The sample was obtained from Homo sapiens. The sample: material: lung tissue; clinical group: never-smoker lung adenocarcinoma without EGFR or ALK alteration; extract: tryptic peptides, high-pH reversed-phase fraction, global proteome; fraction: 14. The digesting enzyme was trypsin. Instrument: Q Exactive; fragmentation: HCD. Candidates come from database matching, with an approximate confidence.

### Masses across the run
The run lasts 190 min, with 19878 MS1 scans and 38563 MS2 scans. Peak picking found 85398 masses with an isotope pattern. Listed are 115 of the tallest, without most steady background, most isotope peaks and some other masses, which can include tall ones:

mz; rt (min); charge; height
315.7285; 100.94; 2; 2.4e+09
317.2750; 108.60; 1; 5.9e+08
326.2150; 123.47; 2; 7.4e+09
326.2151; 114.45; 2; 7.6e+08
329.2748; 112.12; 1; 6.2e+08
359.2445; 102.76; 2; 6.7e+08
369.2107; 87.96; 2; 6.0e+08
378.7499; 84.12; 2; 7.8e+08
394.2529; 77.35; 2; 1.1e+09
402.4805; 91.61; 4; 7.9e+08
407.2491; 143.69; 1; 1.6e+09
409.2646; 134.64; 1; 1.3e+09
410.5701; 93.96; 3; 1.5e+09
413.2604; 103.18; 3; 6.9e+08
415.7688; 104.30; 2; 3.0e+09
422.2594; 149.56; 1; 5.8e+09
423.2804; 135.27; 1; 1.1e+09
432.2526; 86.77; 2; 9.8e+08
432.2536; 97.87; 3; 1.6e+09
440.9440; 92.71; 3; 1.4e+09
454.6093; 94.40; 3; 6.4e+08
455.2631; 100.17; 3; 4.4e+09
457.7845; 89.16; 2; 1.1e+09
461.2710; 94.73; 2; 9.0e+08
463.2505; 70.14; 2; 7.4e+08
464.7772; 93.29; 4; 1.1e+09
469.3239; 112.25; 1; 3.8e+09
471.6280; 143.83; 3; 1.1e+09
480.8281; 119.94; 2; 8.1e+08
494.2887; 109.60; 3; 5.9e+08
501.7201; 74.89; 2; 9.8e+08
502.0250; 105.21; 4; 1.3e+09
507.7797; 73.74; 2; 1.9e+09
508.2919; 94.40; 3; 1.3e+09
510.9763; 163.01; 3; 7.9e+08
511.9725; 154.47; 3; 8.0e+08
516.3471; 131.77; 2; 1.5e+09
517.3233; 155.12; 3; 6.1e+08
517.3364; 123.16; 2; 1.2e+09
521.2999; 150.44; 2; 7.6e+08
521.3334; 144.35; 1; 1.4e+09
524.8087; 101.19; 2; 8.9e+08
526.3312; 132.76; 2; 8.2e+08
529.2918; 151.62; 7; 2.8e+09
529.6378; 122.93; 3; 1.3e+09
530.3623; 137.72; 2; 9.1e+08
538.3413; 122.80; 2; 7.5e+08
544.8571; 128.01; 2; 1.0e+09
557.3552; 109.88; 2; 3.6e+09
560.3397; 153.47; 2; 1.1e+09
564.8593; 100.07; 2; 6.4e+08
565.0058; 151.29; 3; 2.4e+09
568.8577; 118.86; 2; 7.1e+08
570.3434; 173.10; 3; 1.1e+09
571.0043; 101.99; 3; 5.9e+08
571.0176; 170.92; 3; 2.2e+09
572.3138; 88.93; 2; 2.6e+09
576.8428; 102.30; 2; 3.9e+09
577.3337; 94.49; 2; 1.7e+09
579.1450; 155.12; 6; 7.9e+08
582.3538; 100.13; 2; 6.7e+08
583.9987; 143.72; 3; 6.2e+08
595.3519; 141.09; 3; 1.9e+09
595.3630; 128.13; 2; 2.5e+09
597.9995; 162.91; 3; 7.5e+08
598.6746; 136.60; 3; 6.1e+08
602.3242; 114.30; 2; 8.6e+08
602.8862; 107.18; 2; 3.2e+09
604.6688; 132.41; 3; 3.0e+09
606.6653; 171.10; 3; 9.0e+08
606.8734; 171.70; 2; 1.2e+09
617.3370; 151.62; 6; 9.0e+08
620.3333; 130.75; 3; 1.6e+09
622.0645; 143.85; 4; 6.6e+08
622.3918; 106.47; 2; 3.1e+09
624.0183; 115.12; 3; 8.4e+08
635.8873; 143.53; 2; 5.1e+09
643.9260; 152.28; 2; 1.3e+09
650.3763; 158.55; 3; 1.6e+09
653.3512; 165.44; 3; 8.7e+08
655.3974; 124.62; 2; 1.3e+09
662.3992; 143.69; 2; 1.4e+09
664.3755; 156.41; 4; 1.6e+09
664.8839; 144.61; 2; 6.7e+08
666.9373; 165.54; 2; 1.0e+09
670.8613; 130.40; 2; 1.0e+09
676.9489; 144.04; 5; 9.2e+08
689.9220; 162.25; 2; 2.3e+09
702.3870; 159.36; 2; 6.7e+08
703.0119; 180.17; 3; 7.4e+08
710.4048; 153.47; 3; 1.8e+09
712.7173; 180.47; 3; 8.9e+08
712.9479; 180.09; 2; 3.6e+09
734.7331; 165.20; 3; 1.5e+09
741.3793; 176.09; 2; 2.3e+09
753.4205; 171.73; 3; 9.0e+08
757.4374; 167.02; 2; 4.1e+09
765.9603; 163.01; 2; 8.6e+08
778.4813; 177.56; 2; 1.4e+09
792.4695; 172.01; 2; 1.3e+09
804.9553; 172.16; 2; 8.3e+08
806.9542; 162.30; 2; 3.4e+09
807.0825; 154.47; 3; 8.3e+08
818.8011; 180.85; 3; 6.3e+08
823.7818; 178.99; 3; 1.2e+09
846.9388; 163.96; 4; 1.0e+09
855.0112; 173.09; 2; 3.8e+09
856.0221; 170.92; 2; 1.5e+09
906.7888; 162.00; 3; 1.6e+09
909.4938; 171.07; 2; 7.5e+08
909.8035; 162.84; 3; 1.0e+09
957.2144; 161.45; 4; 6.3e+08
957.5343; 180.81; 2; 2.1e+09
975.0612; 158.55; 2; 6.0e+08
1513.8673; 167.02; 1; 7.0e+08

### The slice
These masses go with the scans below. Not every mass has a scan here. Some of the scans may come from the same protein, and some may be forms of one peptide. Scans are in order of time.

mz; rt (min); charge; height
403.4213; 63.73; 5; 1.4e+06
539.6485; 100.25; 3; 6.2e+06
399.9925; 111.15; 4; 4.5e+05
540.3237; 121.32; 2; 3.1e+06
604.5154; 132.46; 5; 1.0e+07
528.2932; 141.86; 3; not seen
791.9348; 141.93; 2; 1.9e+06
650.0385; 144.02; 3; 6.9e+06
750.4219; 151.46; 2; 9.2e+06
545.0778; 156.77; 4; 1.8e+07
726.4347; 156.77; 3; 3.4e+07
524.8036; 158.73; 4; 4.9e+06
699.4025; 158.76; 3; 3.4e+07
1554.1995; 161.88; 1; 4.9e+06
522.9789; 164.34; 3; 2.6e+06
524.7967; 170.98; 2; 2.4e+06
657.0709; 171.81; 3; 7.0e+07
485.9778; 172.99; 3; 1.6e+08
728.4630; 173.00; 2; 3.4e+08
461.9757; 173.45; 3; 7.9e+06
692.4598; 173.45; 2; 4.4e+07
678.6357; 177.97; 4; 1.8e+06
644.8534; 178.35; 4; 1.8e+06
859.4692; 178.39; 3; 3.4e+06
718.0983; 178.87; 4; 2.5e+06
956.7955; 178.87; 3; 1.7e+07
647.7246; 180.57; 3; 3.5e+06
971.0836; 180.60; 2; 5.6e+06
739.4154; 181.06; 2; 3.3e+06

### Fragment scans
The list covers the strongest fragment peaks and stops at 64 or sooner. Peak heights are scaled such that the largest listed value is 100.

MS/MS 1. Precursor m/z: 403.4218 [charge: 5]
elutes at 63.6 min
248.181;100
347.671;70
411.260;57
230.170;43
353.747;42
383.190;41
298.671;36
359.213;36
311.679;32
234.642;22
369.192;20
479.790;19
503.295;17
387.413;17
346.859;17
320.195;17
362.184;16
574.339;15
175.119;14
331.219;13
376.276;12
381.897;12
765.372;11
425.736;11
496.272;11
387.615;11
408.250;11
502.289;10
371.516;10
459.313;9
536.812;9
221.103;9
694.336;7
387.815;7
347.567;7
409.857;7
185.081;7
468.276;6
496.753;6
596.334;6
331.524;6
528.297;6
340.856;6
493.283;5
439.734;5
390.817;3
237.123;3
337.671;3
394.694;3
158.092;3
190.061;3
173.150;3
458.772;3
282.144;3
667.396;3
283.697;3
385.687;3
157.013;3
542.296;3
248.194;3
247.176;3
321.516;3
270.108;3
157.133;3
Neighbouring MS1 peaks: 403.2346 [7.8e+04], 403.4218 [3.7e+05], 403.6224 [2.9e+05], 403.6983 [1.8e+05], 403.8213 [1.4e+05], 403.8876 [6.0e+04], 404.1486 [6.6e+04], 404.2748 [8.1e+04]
Peptide: none found

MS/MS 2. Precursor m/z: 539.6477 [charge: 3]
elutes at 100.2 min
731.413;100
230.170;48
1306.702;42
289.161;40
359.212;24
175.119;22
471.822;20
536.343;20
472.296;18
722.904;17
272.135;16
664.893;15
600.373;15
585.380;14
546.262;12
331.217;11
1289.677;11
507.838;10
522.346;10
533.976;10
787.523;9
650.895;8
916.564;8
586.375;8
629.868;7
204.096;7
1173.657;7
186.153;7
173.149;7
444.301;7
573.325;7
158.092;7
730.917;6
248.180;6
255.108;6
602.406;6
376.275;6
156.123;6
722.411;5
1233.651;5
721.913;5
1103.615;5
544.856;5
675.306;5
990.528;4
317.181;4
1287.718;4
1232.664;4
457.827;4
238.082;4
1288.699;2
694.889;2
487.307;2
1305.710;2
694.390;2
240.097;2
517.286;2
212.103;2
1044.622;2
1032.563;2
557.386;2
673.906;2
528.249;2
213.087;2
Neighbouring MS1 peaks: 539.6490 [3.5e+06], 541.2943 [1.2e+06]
Peptide: [TMT6plex]-EILK[TMT6plex]EQENR
Certainty: 0.90
From: Parkinson disease protein 7 (PARK7, Q99497)
Peak identities:
175.12: y1
289.16: y2
546.26: y4
675.31: y5
1032.56: y6
573.33: y7++
629.87: y8++
359.21: b1
472.30: b2
585.38: b3
471.82: b4++
536.34: b5++
600.37: b6++
664.89: b7++
721.91: b8++
158.09: y1-NH3
272.14: y2-NH3
528.25: y4-H2O
331.22: a1
444.30: a2
557.39: a3
533.98: precursor-NH3+++
487.31: internal-K[TMT6plex]E
230.17: whole tag
722.41: b8++ 13C

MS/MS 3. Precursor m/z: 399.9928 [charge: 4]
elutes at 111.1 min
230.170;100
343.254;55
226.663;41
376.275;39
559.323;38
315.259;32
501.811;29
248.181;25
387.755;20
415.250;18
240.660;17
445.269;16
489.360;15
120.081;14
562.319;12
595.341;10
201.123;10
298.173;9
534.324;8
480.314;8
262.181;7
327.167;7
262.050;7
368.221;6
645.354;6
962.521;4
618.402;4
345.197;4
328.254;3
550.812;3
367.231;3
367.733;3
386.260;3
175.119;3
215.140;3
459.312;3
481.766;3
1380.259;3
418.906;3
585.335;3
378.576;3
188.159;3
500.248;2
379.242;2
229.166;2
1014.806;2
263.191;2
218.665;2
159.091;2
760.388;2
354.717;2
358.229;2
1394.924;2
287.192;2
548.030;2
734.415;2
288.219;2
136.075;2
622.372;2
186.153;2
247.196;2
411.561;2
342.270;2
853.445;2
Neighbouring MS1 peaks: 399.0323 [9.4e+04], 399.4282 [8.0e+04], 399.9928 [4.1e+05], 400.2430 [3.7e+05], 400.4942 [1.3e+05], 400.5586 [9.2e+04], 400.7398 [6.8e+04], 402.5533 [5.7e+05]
Peptide: [TMT6plex]-IHDIDRELK[TMT6plex]
Certainty: 0.99
From: Pigment epithelium-derived factor (SERPINF1, P36955)
Peak identities:
376.28: y1
489.36: y2
618.40: y3
387.76: y4++
445.27: y5++
501.81: y6++
559.32: y7++
418.91: y8+++
343.25: b1
480.31: b2
240.66: b2++
595.34: b3
298.17: b3++
354.72: b4++
379.24: y4-NH3++
550.81: y7-NH3++
962.52: b6-NH3
481.77: b6-NH3++
315.26: a1
500.25: internal-DIDR
230.17: whole tag

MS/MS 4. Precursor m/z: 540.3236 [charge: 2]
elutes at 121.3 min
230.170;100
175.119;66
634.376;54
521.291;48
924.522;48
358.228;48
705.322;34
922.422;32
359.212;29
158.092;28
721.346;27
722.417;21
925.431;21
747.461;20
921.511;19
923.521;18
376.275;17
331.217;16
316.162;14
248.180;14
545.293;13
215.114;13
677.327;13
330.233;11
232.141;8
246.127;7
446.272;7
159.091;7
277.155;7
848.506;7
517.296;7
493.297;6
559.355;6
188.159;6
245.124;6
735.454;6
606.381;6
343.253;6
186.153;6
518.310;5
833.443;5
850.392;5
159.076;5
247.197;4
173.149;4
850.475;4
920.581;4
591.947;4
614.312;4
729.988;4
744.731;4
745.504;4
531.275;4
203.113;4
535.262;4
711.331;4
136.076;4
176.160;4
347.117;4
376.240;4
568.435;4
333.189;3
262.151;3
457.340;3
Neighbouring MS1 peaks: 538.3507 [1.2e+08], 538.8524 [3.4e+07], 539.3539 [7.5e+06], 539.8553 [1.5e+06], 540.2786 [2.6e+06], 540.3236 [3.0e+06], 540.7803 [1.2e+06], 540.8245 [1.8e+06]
Peptide: [TMT6plex]-QYLLTGR
Certainty: 0.99
From: Metalloproteinase inhibitor 3 (TIMP3, P35625)
Peak identities:
175.12: y1
232.14: y2
333.19: y3
446.27: y4
559.36: y5
722.42: y6
358.23: b1
521.29: b2
634.38: b3
747.46: b4
848.51: b5
158.09: y1-NH3
215.11: y2-NH3
316.16: y3-NH3
330.23: a1
493.30: a2
606.38: a3
159.08: internal-TG
277.16: internal-YL
136.08: Y immonium
230.17: whole tag

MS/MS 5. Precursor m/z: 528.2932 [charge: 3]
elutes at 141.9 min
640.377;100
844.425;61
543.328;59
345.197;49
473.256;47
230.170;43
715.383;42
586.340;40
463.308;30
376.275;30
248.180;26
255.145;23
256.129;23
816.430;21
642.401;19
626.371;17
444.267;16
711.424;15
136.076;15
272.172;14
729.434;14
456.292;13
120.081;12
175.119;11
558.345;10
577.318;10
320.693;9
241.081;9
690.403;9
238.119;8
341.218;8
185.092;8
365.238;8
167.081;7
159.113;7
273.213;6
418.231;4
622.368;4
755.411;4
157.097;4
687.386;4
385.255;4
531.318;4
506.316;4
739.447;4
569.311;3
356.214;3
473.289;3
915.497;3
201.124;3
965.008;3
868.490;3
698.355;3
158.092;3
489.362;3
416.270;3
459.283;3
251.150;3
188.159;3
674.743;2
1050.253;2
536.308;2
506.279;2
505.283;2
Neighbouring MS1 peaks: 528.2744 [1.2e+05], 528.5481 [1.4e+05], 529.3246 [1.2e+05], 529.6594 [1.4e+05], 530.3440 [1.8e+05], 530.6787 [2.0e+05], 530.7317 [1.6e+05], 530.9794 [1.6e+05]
Peptide: [TMT6plex]-N[Deamidated]QLEEVPSALPR
Certainty: 0.98
From: Prolargin (PRELP, P51888)
Peak identities:
175.12: y1
272.17: y2
385.26: y3
456.29: y4
543.33: y5
640.38: y6
320.69: y6++
739.45: y7
868.49: y8
345.20: b1
473.26: b2
586.34: b3
715.38: b4
844.43: b5
158.09: y1-NH3
255.15: y2-NH3
622.37: y6-H2O
569.31: b3-NH3
698.36: b4-NH3
558.35: a3
687.39: a4
816.43: a5
157.10: internal-PS-CO
167.08: internal-PS-H2O
185.09: internal-PS
238.12: internal-PSA-H2O
256.13: internal-PSA
230.17: whole tag

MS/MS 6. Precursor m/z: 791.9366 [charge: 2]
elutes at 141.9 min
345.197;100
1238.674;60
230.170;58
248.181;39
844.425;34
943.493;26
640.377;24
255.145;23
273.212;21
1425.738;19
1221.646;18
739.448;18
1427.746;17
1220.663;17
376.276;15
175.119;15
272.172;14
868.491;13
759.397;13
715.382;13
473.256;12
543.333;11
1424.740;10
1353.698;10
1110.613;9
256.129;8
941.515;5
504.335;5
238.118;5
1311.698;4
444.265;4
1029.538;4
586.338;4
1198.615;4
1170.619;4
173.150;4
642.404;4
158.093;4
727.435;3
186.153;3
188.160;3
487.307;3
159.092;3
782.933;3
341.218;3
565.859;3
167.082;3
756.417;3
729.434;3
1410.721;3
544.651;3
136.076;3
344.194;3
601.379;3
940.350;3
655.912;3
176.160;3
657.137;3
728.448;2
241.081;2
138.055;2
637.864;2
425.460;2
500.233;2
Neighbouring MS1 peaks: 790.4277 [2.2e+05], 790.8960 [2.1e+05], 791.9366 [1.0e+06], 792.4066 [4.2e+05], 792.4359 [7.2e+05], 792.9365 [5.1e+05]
Same neutral mass as scan 5, at another charge and at about the same time. Shared peaks include scan 5's b3, b4, b5, y1, y2, y6, y7 and y8.
Peptide: [TMT6plex]-N[Deamidated]QLEEVPSALPR
Certainty: 0.99
From: Prolargin (PRELP, P51888)
Peak identities:
175.12: y1
272.17: y2
640.38: y6
739.45: y7
868.49: y8
1110.61: y10
1238.67: y11
345.20: b1
473.26: b2
586.34: b3
715.38: b4
844.43: b5
943.49: b6
1198.62: b9
1311.70: b10
158.09: y1-NH3
255.15: y2-NH3
1220.66: y11-H2O
1221.65: y11-NH3
1170.62: a9
782.93: precursor-H2O++
238.12: internal-PSA-H2O
256.13: internal-PSA
500.23: internal-QLEE
230.17: whole tag

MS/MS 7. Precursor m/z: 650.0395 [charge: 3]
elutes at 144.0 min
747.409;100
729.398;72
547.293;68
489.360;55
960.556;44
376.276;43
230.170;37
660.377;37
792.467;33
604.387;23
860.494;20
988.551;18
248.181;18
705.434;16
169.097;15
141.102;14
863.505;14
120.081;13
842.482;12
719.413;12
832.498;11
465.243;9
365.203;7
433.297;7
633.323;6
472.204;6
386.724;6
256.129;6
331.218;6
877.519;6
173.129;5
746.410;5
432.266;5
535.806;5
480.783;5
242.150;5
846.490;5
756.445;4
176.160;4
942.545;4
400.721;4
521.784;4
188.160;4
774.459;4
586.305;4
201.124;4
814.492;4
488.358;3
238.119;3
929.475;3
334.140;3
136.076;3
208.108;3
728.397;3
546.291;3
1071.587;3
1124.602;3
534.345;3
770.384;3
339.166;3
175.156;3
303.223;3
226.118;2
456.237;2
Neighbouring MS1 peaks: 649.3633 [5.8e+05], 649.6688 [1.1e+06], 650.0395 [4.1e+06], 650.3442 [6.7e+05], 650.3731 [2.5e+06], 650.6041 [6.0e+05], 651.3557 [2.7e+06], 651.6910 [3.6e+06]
Peptide: [TMT6plex]-TTDLSIQPASTDLK[TMT6plex]
Certainty: 0.99
From: Protein AHNAK2 (AHNAK2, Q8IVF2)
Peak identities:
376.28: y1
489.36: y2
604.39: y3
705.43: y4
792.47: y5
863.51: y6
960.56: y7
480.78: y7++
331.22: b1
432.27: b2
547.29: b3
660.38: b4
747.41: b5
860.49: b6
988.55: b7
774.46: y5-H2O
942.55: y7-H2O
1071.59: y8-NH3
535.81: y8-H2O++
729.40: b5-H2O
842.48: b6-H2O
303.22: a1
719.41: a5
832.50: a6
141.10: internal-PA-CO
169.10: internal-PA
173.13: internal-LS-CO
201.12: internal-LS
226.12: internal-QP
238.12: internal-PAS-H2O
242.15: internal-IQ
256.13: internal-PAS
472.20: internal-PASTD
230.17: whole tag

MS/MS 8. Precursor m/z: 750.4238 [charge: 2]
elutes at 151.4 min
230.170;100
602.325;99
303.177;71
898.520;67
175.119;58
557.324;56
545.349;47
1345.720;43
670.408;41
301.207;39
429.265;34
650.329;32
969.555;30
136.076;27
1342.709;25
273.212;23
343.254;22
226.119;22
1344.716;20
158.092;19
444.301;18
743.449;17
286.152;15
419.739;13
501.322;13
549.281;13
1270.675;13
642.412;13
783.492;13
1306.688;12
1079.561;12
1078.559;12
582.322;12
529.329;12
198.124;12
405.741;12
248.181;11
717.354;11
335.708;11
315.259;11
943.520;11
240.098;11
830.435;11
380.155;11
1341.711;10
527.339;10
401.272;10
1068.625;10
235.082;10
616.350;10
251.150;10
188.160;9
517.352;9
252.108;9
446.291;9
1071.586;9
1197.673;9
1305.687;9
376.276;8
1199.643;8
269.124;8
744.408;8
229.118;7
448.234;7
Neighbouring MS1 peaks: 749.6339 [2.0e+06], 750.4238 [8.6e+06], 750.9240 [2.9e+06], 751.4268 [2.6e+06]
Peptide: [TMT6plex]-AQQLLDAVEQR
Certainty: 0.99
From: Uncharacterized protein C1orf122 (C1orf122, Q6ZSJ8)
Peak identities:
175.12: y1
303.18: y2
602.33: y5
717.35: y6
830.44: y7
943.52: y8
1071.59: y9
1199.64: y10
301.21: b1
429.27: b2
557.32: b3
670.41: b4
783.49: b5
898.52: b6
969.56: b7
1068.63: b8
1197.67: b9
158.09: y1-NH3
286.15: y2-NH3
273.21: a1
401.27: a2
529.33: a3
642.41: a4
229.12: internal-LD
230.17: whole tag

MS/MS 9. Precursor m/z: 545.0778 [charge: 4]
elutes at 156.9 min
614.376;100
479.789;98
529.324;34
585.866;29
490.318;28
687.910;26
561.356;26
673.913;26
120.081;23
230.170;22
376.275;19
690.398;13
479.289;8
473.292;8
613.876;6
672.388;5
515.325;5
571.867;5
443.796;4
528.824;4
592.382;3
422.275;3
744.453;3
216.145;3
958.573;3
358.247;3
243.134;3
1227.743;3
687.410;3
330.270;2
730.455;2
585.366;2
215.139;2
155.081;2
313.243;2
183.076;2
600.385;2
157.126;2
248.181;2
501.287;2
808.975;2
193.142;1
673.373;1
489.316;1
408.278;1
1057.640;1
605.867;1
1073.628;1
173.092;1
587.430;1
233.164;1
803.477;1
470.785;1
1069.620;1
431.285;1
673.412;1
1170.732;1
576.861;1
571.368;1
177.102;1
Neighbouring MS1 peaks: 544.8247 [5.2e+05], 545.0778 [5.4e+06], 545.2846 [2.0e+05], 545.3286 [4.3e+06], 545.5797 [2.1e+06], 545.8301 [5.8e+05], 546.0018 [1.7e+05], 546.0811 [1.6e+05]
Peptide: [TMT6plex]-K[TMT6plex]QQDVLGFLEANK[TMT6plex]
Certainty: 0.99
From: Adapter SH3BGRL (SH3BGRL, O75368)
Peak identities:
376.28: y1
490.32: y2
561.36: y3
690.40: y4
803.48: y5
587.43: b1
358.25: b2++
422.28: b3++
958.57: b4
479.79: b4++
1057.64: b5
529.32: b5++
1170.73: b6
585.87: b6++
1227.74: b7
614.38: b7++
687.91: b8++
744.45: b9++
808.98: b10++
473.29: y2-NH3
672.39: y4-H2O
673.37: y4-NH3
470.79: b4-H2O++
576.86: b6-H2O++
605.87: b7-NH3++
215.14: internal-LE-CO
243.13: internal-LE
120.08: F immonium
230.17: whole tag

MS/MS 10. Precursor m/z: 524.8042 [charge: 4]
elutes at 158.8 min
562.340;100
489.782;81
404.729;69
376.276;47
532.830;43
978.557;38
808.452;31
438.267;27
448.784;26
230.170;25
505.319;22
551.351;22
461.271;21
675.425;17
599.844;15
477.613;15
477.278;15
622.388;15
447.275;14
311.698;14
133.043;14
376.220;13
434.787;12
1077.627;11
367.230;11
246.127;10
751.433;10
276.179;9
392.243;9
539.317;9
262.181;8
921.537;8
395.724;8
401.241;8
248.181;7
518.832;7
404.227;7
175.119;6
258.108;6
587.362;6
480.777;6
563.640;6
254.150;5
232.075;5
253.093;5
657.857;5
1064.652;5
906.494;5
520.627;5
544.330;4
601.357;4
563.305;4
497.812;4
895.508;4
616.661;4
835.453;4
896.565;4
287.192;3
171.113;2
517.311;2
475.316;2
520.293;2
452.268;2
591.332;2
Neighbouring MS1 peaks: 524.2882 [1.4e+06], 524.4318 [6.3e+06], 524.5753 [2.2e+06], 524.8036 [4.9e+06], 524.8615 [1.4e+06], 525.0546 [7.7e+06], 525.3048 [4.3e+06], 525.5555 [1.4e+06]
Peptide: [TMT6plex]-HALAEGLGVIAC[Carbamidomethyl]IGEK[TMT6plex]
Certainty: 0.99
From: Triosephosphate isomerase (TPI1, P60174)
Peak identities:
376.28: y1
505.32: y2
562.34: y3
675.43: y4
835.45: y5
906.49: y6
367.23: b1
438.27: b2
551.35: b3
276.18: b3++
622.39: b4
311.70: b4++
751.43: b5
376.22: b5++
808.45: b6
404.73: b6++
921.54: b7
461.27: b7++
978.56: b8
489.78: b8++
1077.63: b9
539.32: b9++
544.33: y3-H2O
395.72: b6-H2O++
452.27: b7-H2O++
480.78: b8-H2O++
171.11: internal-GL
232.08: internal-AC[Carbamidomethyl]
258.11: internal-AEG
133.04: C(cam) immonium
230.17: whole tag

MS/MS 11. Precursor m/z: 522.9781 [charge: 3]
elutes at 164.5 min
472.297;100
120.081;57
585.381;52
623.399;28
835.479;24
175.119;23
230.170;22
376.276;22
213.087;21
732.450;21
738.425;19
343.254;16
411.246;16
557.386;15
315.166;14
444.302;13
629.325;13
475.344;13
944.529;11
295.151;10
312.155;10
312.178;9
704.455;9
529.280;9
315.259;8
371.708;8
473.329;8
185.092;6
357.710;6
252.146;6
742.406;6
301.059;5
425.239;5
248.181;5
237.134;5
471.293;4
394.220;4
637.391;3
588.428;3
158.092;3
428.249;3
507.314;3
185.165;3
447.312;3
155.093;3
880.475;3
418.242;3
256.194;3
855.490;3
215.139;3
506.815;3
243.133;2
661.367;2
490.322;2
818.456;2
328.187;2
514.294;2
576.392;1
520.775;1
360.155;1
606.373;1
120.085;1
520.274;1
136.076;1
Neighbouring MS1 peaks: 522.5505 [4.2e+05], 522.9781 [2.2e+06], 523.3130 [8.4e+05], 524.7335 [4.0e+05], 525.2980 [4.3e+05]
Peptide: [TMT6plex]-LEIFPDVLVHR
Certainty: 0.99
From: E3 ubiquitin-protein ligase HERC2 (HERC2, O95714)
Peak identities:
175.12: y1
312.18: y2
411.25: y3
623.40: y5
738.43: y6
835.48: y7
418.24: y7++
328.19: y8+++
343.25: b1
472.30: b2
585.38: b3
732.45: b4
944.53: b6
158.09: y1-NH3
295.15: y2-NH3
394.22: y3-NH3
606.37: y5-NH3
818.46: y7-NH3
315.26: a1
444.30: a2
557.39: a3
704.46: a4
185.09: internal-PD-CO
213.09: internal-PD
215.14: internal-EI-CO
237.13: internal-VH
243.13: internal-EI
312.16: internal-PDV
360.16: internal-FPD
425.24: internal-PDVL
661.37: internal-PDVLVH
120.08: F immonium
230.17: whole tag
Probably mixed in: [TMT6plex]-FHDIISDAEIEIVK[TMT6plex] (4+), giving y1 376.28, y2 475.34, b2 514.29, y3 588.43, b3 629.33, b4 742.41, b5 855.49

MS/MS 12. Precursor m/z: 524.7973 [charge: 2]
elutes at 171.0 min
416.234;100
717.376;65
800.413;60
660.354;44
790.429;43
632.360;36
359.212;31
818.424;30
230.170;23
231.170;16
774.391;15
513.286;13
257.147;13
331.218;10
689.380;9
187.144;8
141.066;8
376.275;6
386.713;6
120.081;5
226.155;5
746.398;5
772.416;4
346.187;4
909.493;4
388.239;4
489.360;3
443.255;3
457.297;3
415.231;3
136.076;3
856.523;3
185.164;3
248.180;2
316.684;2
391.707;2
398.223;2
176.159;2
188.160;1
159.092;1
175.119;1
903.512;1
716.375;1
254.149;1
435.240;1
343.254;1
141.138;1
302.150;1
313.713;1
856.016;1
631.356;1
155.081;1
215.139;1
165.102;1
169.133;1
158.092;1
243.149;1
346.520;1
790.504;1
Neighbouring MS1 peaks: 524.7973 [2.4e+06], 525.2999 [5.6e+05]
Peptide: [TMT6plex]-EGPFGTLV
Certainty: 0.98
From: Metalloproteinase inhibitor 3 (TIMP3, P35625)
Peak identities:
231.17: y2
359.21: b1
416.23: b2
513.29: b3
660.35: b4
717.38: b5
818.42: b6
398.22: b2-H2O
800.41: b6-H2O
331.22: a1
388.24: a2
632.36: a4
689.38: a5
790.43: a6
155.08: internal-GP
187.14: internal-TL-CO
215.14: internal-TL
302.15: internal-GPF
120.08: F immonium
230.17: whole tag

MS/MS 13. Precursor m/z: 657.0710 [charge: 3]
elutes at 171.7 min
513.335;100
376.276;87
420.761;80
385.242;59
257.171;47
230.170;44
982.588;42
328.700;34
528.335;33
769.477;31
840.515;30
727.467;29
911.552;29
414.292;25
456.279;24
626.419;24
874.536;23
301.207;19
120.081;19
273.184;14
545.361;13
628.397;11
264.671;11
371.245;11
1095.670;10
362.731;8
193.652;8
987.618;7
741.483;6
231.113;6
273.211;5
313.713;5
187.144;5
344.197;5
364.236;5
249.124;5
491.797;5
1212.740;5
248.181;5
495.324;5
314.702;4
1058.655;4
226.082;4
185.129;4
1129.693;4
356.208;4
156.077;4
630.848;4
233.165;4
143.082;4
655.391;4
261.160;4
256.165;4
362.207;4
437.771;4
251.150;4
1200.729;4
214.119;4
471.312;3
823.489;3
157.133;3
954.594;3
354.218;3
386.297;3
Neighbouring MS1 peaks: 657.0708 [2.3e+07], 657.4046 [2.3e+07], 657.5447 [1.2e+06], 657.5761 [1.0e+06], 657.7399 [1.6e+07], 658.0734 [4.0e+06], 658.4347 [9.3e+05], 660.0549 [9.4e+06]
Peptide: [TMT6plex]-AINQIAAALFTIHK[TMT6plex]
Certainty: 0.99
From: Nck-associated protein 1 (NCKAP1, Q9Y2A7)
Peak identities:
376.28: y1
513.34: y2
257.17: y2++
626.42: y3
313.71: y3++
727.47: y4
364.24: y4++
874.54: y5
437.77: y5++
987.62: y6
1058.66: y7
1129.69: y8
1200.73: y9
301.21: b1
414.29: b2
528.34: b3
769.48: b5
840.52: b6
911.55: b7
982.59: b8
1095.67: b9
495.32: y2-H2O
823.49: b6-NH3
273.21: a1
386.30: a2
741.48: a5
954.59: a8
143.08: internal-AA
157.13: internal-IA-CO
185.13: internal-IA
214.12: internal-AAA
231.11: internal-FT-H2O
233.17: internal-LF-CO
249.12: internal-FT
251.15: internal-IH
256.17: internal-IAA
261.16: internal-LF
344.20: internal-LFT-H2O
362.21: internal-LFT
120.08: F immonium
230.17: whole tag

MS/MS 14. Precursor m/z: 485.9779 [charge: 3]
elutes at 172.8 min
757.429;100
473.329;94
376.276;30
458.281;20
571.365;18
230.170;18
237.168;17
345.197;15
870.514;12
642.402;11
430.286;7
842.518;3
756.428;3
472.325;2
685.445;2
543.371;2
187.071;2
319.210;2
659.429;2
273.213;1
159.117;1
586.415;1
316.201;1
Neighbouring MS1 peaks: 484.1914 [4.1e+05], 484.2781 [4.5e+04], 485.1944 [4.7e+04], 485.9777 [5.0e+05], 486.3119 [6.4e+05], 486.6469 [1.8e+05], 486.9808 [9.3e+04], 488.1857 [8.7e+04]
Peptide: [TMT6plex]-DILADLIPK[TMT6plex]
Certainty: 0.99
From: Citrate synthase, mitochondrial (CS, O75390)
Peak identities:
376.28: y1
473.33: y2
237.17: y2++
586.42: y3
345.20: b1
458.28: b2
571.37: b3
642.40: b4
757.43: b5
870.51: b6
430.29: a2
543.37: a3
842.52: a6
187.07: internal-AD
230.17: whole tag

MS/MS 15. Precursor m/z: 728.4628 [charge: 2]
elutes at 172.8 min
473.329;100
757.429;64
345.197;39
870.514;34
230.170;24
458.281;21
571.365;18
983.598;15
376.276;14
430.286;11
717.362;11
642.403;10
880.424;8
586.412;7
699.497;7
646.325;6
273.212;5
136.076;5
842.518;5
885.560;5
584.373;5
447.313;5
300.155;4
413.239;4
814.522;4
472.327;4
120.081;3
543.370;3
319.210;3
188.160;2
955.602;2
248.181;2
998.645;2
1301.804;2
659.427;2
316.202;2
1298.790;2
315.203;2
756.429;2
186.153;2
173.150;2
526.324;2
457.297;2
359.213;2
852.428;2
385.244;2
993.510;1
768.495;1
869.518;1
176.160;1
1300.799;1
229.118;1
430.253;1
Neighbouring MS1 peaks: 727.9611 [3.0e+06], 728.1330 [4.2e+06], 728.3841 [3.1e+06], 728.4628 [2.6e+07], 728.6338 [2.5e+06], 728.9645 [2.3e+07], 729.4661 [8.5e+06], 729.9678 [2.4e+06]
Same neutral mass as scan 14, in a different charge state and at about the same time. Shared peaks include scan 14's b2, b3, b4, b5, b6, y1, y2 and y3.
Peptide: [TMT6plex]-DILADLIPK[TMT6plex]
Certainty: 0.99
From: Citrate synthase, mitochondrial (CS, O75390)
Peak identities:
376.28: y1
473.33: y2
586.41: y3
699.50: y4
814.52: y5
885.56: y6
998.65: y7
345.20: b1
458.28: b2
571.37: b3
642.40: b4
757.43: b5
870.51: b6
983.60: b7
430.29: a2
543.37: a3
842.52: a6
955.60: a7
229.12: internal-DL
300.16: internal-LAD
413.24: internal-ILAD
230.17: whole tag

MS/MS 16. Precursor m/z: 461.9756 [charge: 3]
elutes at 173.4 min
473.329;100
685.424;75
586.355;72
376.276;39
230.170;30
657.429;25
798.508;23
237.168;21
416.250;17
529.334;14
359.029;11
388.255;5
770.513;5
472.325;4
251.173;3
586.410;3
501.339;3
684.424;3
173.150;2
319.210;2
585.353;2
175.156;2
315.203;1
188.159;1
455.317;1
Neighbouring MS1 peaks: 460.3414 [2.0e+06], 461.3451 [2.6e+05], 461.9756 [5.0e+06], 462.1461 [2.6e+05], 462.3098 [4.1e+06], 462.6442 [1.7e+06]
Peptide: [TMT6plex]-WLGVLLPK[TMT6plex]
Certainty: 0.99
From: Beta-galactosidase (GLB1, P16278)
Peak identities:
376.28: y1
473.33: y2
237.17: y2++
586.41: y3
416.25: b1
529.33: b2
586.36: b3
685.42: b4
798.51: b5
455.32: y2-H2O
388.26: a1
501.34: a2
657.43: a4
770.51: a5
230.17: whole tag

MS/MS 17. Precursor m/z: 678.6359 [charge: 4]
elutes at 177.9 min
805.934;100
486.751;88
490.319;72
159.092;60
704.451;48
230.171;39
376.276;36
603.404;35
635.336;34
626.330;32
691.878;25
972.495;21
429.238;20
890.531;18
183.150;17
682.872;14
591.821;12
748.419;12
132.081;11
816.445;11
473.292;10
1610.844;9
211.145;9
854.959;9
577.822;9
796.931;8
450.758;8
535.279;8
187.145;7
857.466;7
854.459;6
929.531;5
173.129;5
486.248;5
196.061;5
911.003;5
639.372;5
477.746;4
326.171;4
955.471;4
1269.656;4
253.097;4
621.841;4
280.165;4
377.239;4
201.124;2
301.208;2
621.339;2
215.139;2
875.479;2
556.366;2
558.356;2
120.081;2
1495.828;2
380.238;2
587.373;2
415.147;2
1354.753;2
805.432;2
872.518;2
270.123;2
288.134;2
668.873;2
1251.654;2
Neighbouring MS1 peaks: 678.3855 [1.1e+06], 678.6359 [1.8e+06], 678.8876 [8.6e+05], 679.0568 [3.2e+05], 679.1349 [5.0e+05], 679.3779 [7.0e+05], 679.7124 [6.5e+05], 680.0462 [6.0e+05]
Peptide: [TMT6plex]-ATRPSDDPLSLLDPLWTLNK[TMT6plex] isolated at M+1
Certainty: 0.99
From: Tyrosine-protein phosphatase non-receptor type 23 (PTPN23, Q9H3S7)
Peak identities:
376.28: y1
490.32: y2
603.40: y3
704.45: y4
890.53: y5
301.21: b1
558.36: b3
857.47: b6
429.24: b6++
972.50: b7
486.75: b7++
535.28: b8++
591.82: b9++
1269.66: b10
635.34: b10++
691.88: b11++
1495.83: b12
748.42: b12++
805.93: b13++
854.46: b14++
911.00: b15++
473.29: y2-NH3
872.52: y5-H2O
955.47: b7-NH3
477.75: b7-H2O++
1251.65: b10-H2O
626.33: b10-H2O++
682.87: b11-H2O++
796.93: b13-H2O++
173.13: internal-LS-CO
183.15: internal-PL-CO
187.15: internal-TL-CO
201.12: internal-LS
211.15: internal-PL
215.14: internal-TL
270.12: internal-WT-H2O
288.13: internal-WT
326.17: internal-DPL
415.15: internal-PSDD
639.37: internal-PLSLLD
159.09: W immonium
230.17: whole tag
854.96: b14++ 13C

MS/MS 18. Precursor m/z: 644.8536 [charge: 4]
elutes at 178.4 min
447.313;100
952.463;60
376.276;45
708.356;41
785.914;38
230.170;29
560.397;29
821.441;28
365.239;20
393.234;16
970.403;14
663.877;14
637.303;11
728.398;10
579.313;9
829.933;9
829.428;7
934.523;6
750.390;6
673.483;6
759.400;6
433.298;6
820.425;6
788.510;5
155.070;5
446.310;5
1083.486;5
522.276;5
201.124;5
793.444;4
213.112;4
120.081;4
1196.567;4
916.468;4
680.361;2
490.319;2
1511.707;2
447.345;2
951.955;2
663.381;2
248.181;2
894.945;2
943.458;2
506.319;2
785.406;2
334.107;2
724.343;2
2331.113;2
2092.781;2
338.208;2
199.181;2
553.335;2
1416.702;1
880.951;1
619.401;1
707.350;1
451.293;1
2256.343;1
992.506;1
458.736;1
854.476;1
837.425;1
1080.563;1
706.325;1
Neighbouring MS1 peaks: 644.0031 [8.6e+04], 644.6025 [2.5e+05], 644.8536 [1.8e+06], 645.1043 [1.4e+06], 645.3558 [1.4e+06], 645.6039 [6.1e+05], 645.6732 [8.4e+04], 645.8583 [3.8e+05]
Peptide: TK[TMT6plex]YWELIYEDSMDLIAK[TMT6plex]
Certainty: 0.90
From: Citrate synthase, mitochondrial (CS, O75390)
Peak identities:
376.28: y1
447.31: y2
560.40: y3
673.48: y4
788.51: y5
707.35: y10++
663.88: b8++
728.40: b9++
785.91: b10++
829.43: b11++
894.95: b12++
952.46: b13++
820.43: b11-H2O++
943.46: b13-H2O++
334.11: internal-DSM
230.17: whole tag
829.93: b11++ 13C

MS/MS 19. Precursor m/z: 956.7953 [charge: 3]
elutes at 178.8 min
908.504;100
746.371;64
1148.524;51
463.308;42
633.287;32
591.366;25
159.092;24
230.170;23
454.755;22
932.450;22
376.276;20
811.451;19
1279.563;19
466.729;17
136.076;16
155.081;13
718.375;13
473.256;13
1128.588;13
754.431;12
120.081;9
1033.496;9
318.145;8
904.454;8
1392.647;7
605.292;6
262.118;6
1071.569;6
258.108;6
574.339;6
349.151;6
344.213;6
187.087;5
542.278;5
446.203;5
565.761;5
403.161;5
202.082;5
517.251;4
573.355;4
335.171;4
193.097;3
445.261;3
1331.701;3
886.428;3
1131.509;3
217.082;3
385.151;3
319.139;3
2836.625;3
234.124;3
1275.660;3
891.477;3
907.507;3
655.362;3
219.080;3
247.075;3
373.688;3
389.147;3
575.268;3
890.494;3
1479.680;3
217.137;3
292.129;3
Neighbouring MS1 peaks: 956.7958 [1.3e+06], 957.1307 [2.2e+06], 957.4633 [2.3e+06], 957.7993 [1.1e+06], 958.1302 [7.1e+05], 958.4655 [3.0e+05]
Peptide: [TMT6plex]-NEC[Carbamidomethyl]LWTDMLSNFGYPGYQSK[TMT6plex]
Certainty: 0.99
From: Metalloproteinase inhibitor 3 (TIMP3, P35625)
Peak identities:
376.28: y1
463.31: y2
591.37: y3
754.43: y4
811.45: y5
908.50: y6
454.76: y6++
1071.57: y7
1128.59: y8
1275.66: y9
344.21: b1
473.26: b2
633.29: b3
746.37: b4
932.45: b5
1033.50: b6
1148.52: b7
1279.56: b8
1392.65: b9
1479.68: b10
573.36: y3-H2O
574.34: y3-NH3
890.49: y6-H2O
891.48: y6-NH3
445.26: a2
605.29: a3
718.38: a4
904.45: a5
155.08: internal-PG
202.08: internal-SN
217.08: internal-TD
219.08: internal-DM-CO
234.12: internal-NF-CO
247.08: internal-DM
262.12: internal-NF
292.13: internal-YQ
318.15: internal-GYP
319.14: internal-NFG
349.15: internal-SNF
403.16: internal-EC[Carbamidomethyl]L
446.20: internal-MLSN
120.08: F immonium
136.08: Y immonium
159.09: W immonium
230.17: whole tag

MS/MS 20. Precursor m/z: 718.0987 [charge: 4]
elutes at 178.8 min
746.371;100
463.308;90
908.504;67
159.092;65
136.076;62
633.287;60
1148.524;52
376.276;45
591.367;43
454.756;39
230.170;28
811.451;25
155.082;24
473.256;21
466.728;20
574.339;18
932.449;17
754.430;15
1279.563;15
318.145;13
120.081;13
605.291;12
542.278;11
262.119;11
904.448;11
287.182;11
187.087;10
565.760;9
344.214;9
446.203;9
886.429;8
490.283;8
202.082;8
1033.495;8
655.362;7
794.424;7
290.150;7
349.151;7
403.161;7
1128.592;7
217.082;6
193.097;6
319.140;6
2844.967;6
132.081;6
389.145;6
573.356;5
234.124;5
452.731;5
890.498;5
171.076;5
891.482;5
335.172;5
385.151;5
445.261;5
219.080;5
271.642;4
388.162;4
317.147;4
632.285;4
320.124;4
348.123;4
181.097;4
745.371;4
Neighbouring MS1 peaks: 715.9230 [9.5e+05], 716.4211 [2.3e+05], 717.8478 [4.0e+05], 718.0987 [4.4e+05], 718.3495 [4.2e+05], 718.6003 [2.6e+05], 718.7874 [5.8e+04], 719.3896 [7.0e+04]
Peptide: [TMT6plex]-NEC[Carbamidomethyl]LWTDMLSNFGYPGYQSK[TMT6plex] isolated at M+1
Certainty: 0.95
From: Metalloproteinase inhibitor 3 (TIMP3, P35625)
Peak identities:
376.28: y1
463.31: y2
591.37: y3
754.43: y4
811.45: y5
908.50: y6
454.76: y6++
1128.59: y8
344.21: b1
473.26: b2
633.29: b3
746.37: b4
932.45: b5
1033.50: b6
1148.52: b7
1279.56: b8
573.36: y3-H2O
574.34: y3-NH3
287.18: y3-H2O++
794.42: y5-NH3
890.50: y6-H2O
891.48: y6-NH3
445.26: a2
605.29: a3
155.08: internal-PG
202.08: internal-SN
217.08: internal-TD
234.12: internal-NF-CO
262.12: internal-NF
318.15: internal-GYP
319.14: internal-NFG
348.12: internal-TDM
349.15: internal-SNF
403.16: internal-EC[Carbamidomethyl]L
446.20: internal-MLSN
120.08: F immonium
136.08: Y immonium
159.09: W immonium
230.17: whole tag

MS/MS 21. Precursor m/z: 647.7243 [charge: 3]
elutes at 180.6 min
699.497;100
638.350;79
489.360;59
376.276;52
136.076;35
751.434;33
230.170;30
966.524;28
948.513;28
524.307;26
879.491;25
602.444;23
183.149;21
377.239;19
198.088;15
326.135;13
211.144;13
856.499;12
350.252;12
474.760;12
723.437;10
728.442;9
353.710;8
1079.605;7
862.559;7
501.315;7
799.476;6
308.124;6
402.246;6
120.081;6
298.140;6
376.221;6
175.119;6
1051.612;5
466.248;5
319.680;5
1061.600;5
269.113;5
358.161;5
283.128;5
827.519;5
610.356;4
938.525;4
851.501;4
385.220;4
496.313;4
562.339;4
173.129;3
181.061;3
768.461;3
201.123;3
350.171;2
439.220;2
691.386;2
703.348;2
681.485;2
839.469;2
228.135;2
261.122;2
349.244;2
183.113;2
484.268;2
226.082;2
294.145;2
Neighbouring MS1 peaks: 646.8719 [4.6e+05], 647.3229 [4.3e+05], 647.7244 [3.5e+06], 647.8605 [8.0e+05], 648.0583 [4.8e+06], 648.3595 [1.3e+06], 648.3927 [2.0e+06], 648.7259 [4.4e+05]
Peptide: [TMT6plex]-FFNLQSLYPLLK[TMT6plex]
Certainty: 0.99
From: Carbohydrate sulfotransferase 4 (CHST4, Q8NCG5)
Peak identities:
376.28: y1
489.36: y2
602.44: y3
699.50: y4
350.25: y4++
862.56: y5
377.24: b1
524.31: b2
638.35: b3
751.43: b4
879.49: b5
966.52: b6
1079.61: b7
681.49: y4-H2O
948.51: b6-H2O
1061.60: b7-H2O
349.24: a1
496.31: a2
610.36: a3
723.44: a4
851.50: a5
938.53: a6
1051.61: a7
173.13: internal-SL-CO
183.11: internal-SL-H2O
183.15: internal-PL-CO
201.12: internal-SL
211.14: internal-PL
228.14: internal-NL
261.12: internal-YP
120.08: F immonium
136.08: Y immonium
230.17: whole tag

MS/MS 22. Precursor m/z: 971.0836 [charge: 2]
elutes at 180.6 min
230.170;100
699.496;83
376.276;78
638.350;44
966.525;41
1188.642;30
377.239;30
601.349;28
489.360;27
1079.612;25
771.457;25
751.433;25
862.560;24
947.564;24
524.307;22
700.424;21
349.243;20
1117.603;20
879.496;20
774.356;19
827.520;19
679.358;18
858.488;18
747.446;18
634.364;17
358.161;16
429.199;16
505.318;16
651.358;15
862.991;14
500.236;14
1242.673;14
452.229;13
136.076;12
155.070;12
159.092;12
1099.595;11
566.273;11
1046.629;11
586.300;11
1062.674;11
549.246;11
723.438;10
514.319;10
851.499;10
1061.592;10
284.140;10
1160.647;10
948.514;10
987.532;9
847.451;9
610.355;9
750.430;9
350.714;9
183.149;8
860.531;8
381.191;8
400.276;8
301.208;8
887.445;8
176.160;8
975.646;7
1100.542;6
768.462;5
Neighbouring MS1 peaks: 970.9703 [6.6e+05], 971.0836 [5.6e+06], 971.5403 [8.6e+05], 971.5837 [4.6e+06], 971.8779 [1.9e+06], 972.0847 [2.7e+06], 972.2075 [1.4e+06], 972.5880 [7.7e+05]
The same neutral mass as scan 21, in a different charge state and at about the same time. The peaks in common include that scan's b4, b5, b6, b7, y1, y2, y4 and y5.
Peptide: [TMT6plex]-FFNLQSLYPLLK[TMT6plex]
Certainty: 0.99
From: Carbohydrate sulfotransferase 4 (CHST4, Q8NCG5)
Peak identities:
376.28: y1
489.36: y2
699.50: y4
862.56: y5
975.65: y6
1062.67: y7
377.24: b1
524.31: b2
638.35: b3
751.43: b4
879.50: b5
966.53: b6
1079.61: b7
1242.67: b8
700.42: y10-H2O++
948.51: b6-H2O
1061.59: b7-H2O
349.24: a1
610.36: a3
723.44: a4
851.50: a5
136.08: Y immonium
230.17: whole tag

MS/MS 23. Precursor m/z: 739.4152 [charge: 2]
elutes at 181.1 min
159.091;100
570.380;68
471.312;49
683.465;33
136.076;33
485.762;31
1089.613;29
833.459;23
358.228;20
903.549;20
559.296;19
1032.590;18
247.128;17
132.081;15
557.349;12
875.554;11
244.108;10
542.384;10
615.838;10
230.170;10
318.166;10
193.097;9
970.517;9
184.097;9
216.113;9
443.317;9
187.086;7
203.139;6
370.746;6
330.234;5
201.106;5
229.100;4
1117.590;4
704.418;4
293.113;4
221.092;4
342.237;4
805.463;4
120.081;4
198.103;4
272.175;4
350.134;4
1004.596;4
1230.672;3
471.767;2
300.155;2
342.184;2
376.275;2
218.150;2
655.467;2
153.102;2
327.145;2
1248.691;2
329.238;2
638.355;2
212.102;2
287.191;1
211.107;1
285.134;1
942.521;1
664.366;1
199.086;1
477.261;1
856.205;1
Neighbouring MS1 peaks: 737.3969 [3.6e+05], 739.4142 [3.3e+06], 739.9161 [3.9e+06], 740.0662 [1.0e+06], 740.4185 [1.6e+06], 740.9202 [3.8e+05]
Peptide: [TMT6plex]-GALVLGYEGWLA
Certainty: 0.99
From: Non-selective voltage-gated ion channel VDAC1 (VDAC1, P21796)
Peak identities:
203.14: y2
287.19: b1
358.23: b2
471.31: b3
570.38: b4
683.47: b5
903.55: b7
1032.59: b8
1089.61: b9
330.23: a2
443.32: a3
542.38: a4
655.47: a5
875.55: a7
1004.60: a8
193.10: internal-GY-CO
216.11: internal-GW-CO
221.09: internal-GY
244.11: internal-GW
293.11: internal-YE
350.13: internal-GYE
136.08: Y immonium
159.09: W immonium
230.17: whole tag

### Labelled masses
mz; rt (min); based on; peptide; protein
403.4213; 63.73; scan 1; unknown; -
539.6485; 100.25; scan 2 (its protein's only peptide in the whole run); [TMT6plex]-EILK[TMT6plex]EQENR; PARK7 (rests on one peptide)
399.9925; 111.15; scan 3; [TMT6plex]-IHDIDRELK[TMT6plex]; SERPINF1
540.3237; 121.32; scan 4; [TMT6plex]-QYLLTGR; TIMP3
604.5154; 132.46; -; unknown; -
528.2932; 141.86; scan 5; [TMT6plex]-N[Deamidated]QLEEVPSALPR; PRELP
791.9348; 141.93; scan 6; [TMT6plex]-N[Deamidated]QLEEVPSALPR; PRELP
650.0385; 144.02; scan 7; [TMT6plex]-TTDLSIQPASTDLK[TMT6plex]; AHNAK2
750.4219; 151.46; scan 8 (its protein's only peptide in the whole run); [TMT6plex]-AQQLLDAVEQR; C1orf122 (rests on one peptide)
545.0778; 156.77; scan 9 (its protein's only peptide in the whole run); [TMT6plex]-K[TMT6plex]QQDVLGFLEANK[TMT6plex]; SH3BGRL (rests on one peptide)
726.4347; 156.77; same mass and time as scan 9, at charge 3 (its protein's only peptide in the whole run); [TMT6plex]-K[TMT6plex]QQDVLGFLEANK[TMT6plex]; SH3BGRL (rests on one peptide)
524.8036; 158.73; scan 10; [TMT6plex]-HALAEGLGVIAC[Carbamidomethyl]IGEK[TMT6plex]; TPI1
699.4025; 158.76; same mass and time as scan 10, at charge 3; [TMT6plex]-HALAEGLGVIAC[Carbamidomethyl]IGEK[TMT6plex]; TPI1
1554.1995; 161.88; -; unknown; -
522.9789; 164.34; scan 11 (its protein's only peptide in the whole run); [TMT6plex]-LEIFPDVLVHR; HERC2 (rests on one peptide)
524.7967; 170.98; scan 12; [TMT6plex]-EGPFGTLV; TIMP3
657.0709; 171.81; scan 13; [TMT6plex]-AINQIAAALFTIHK[TMT6plex]; NCKAP1
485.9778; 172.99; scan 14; [TMT6plex]-DILADLIPK[TMT6plex]; CS
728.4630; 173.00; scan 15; [TMT6plex]-DILADLIPK[TMT6plex]; CS
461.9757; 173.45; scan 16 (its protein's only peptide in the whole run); [TMT6plex]-WLGVLLPK[TMT6plex]; GLB1 (rests on one peptide)
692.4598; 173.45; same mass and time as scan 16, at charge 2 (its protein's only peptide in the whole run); [TMT6plex]-WLGVLLPK[TMT6plex]; GLB1 (rests on one peptide)
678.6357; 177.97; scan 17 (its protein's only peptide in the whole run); [TMT6plex]-ATRPSDDPLSLLDPLWTLNK[TMT6plex] isolated at M+1; PTPN23 (rests on one peptide)
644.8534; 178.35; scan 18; TK[TMT6plex]YWELIYEDSMDLIAK[TMT6plex]; CS
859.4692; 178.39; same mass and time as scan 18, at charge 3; TK[TMT6plex]YWELIYEDSMDLIAK[TMT6plex]; CS
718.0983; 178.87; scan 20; [TMT6plex]-NEC[Carbamidomethyl]LWTDMLSNFGYPGYQSK[TMT6plex] isolated at M+1; TIMP3
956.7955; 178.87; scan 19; [TMT6plex]-NEC[Carbamidomethyl]LWTDMLSNFGYPGYQSK[TMT6plex]; TIMP3
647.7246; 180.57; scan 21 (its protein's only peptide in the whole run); [TMT6plex]-FFNLQSLYPLLK[TMT6plex]; CHST4 (rests on one peptide)
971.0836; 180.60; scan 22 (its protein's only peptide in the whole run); [TMT6plex]-FFNLQSLYPLLK[TMT6plex]; CHST4 (rests on one peptide)
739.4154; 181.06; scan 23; [TMT6plex]-GALVLGYEGWLA; VDAC1

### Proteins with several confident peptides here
- Scans 4, 12, 19 and 20: 3 peptides of Metalloproteinase inhibitor 3 (TIMP3, P35625). These scans cover residues 54-61, 101-107 and 161-180 of its 211 residues.
- Scans 14, 15 and 18: 2 peptides of Citrate synthase, mitochondrial (CS, O75390). These scans cover residues 35-43 and 192-208 of its 466 residues.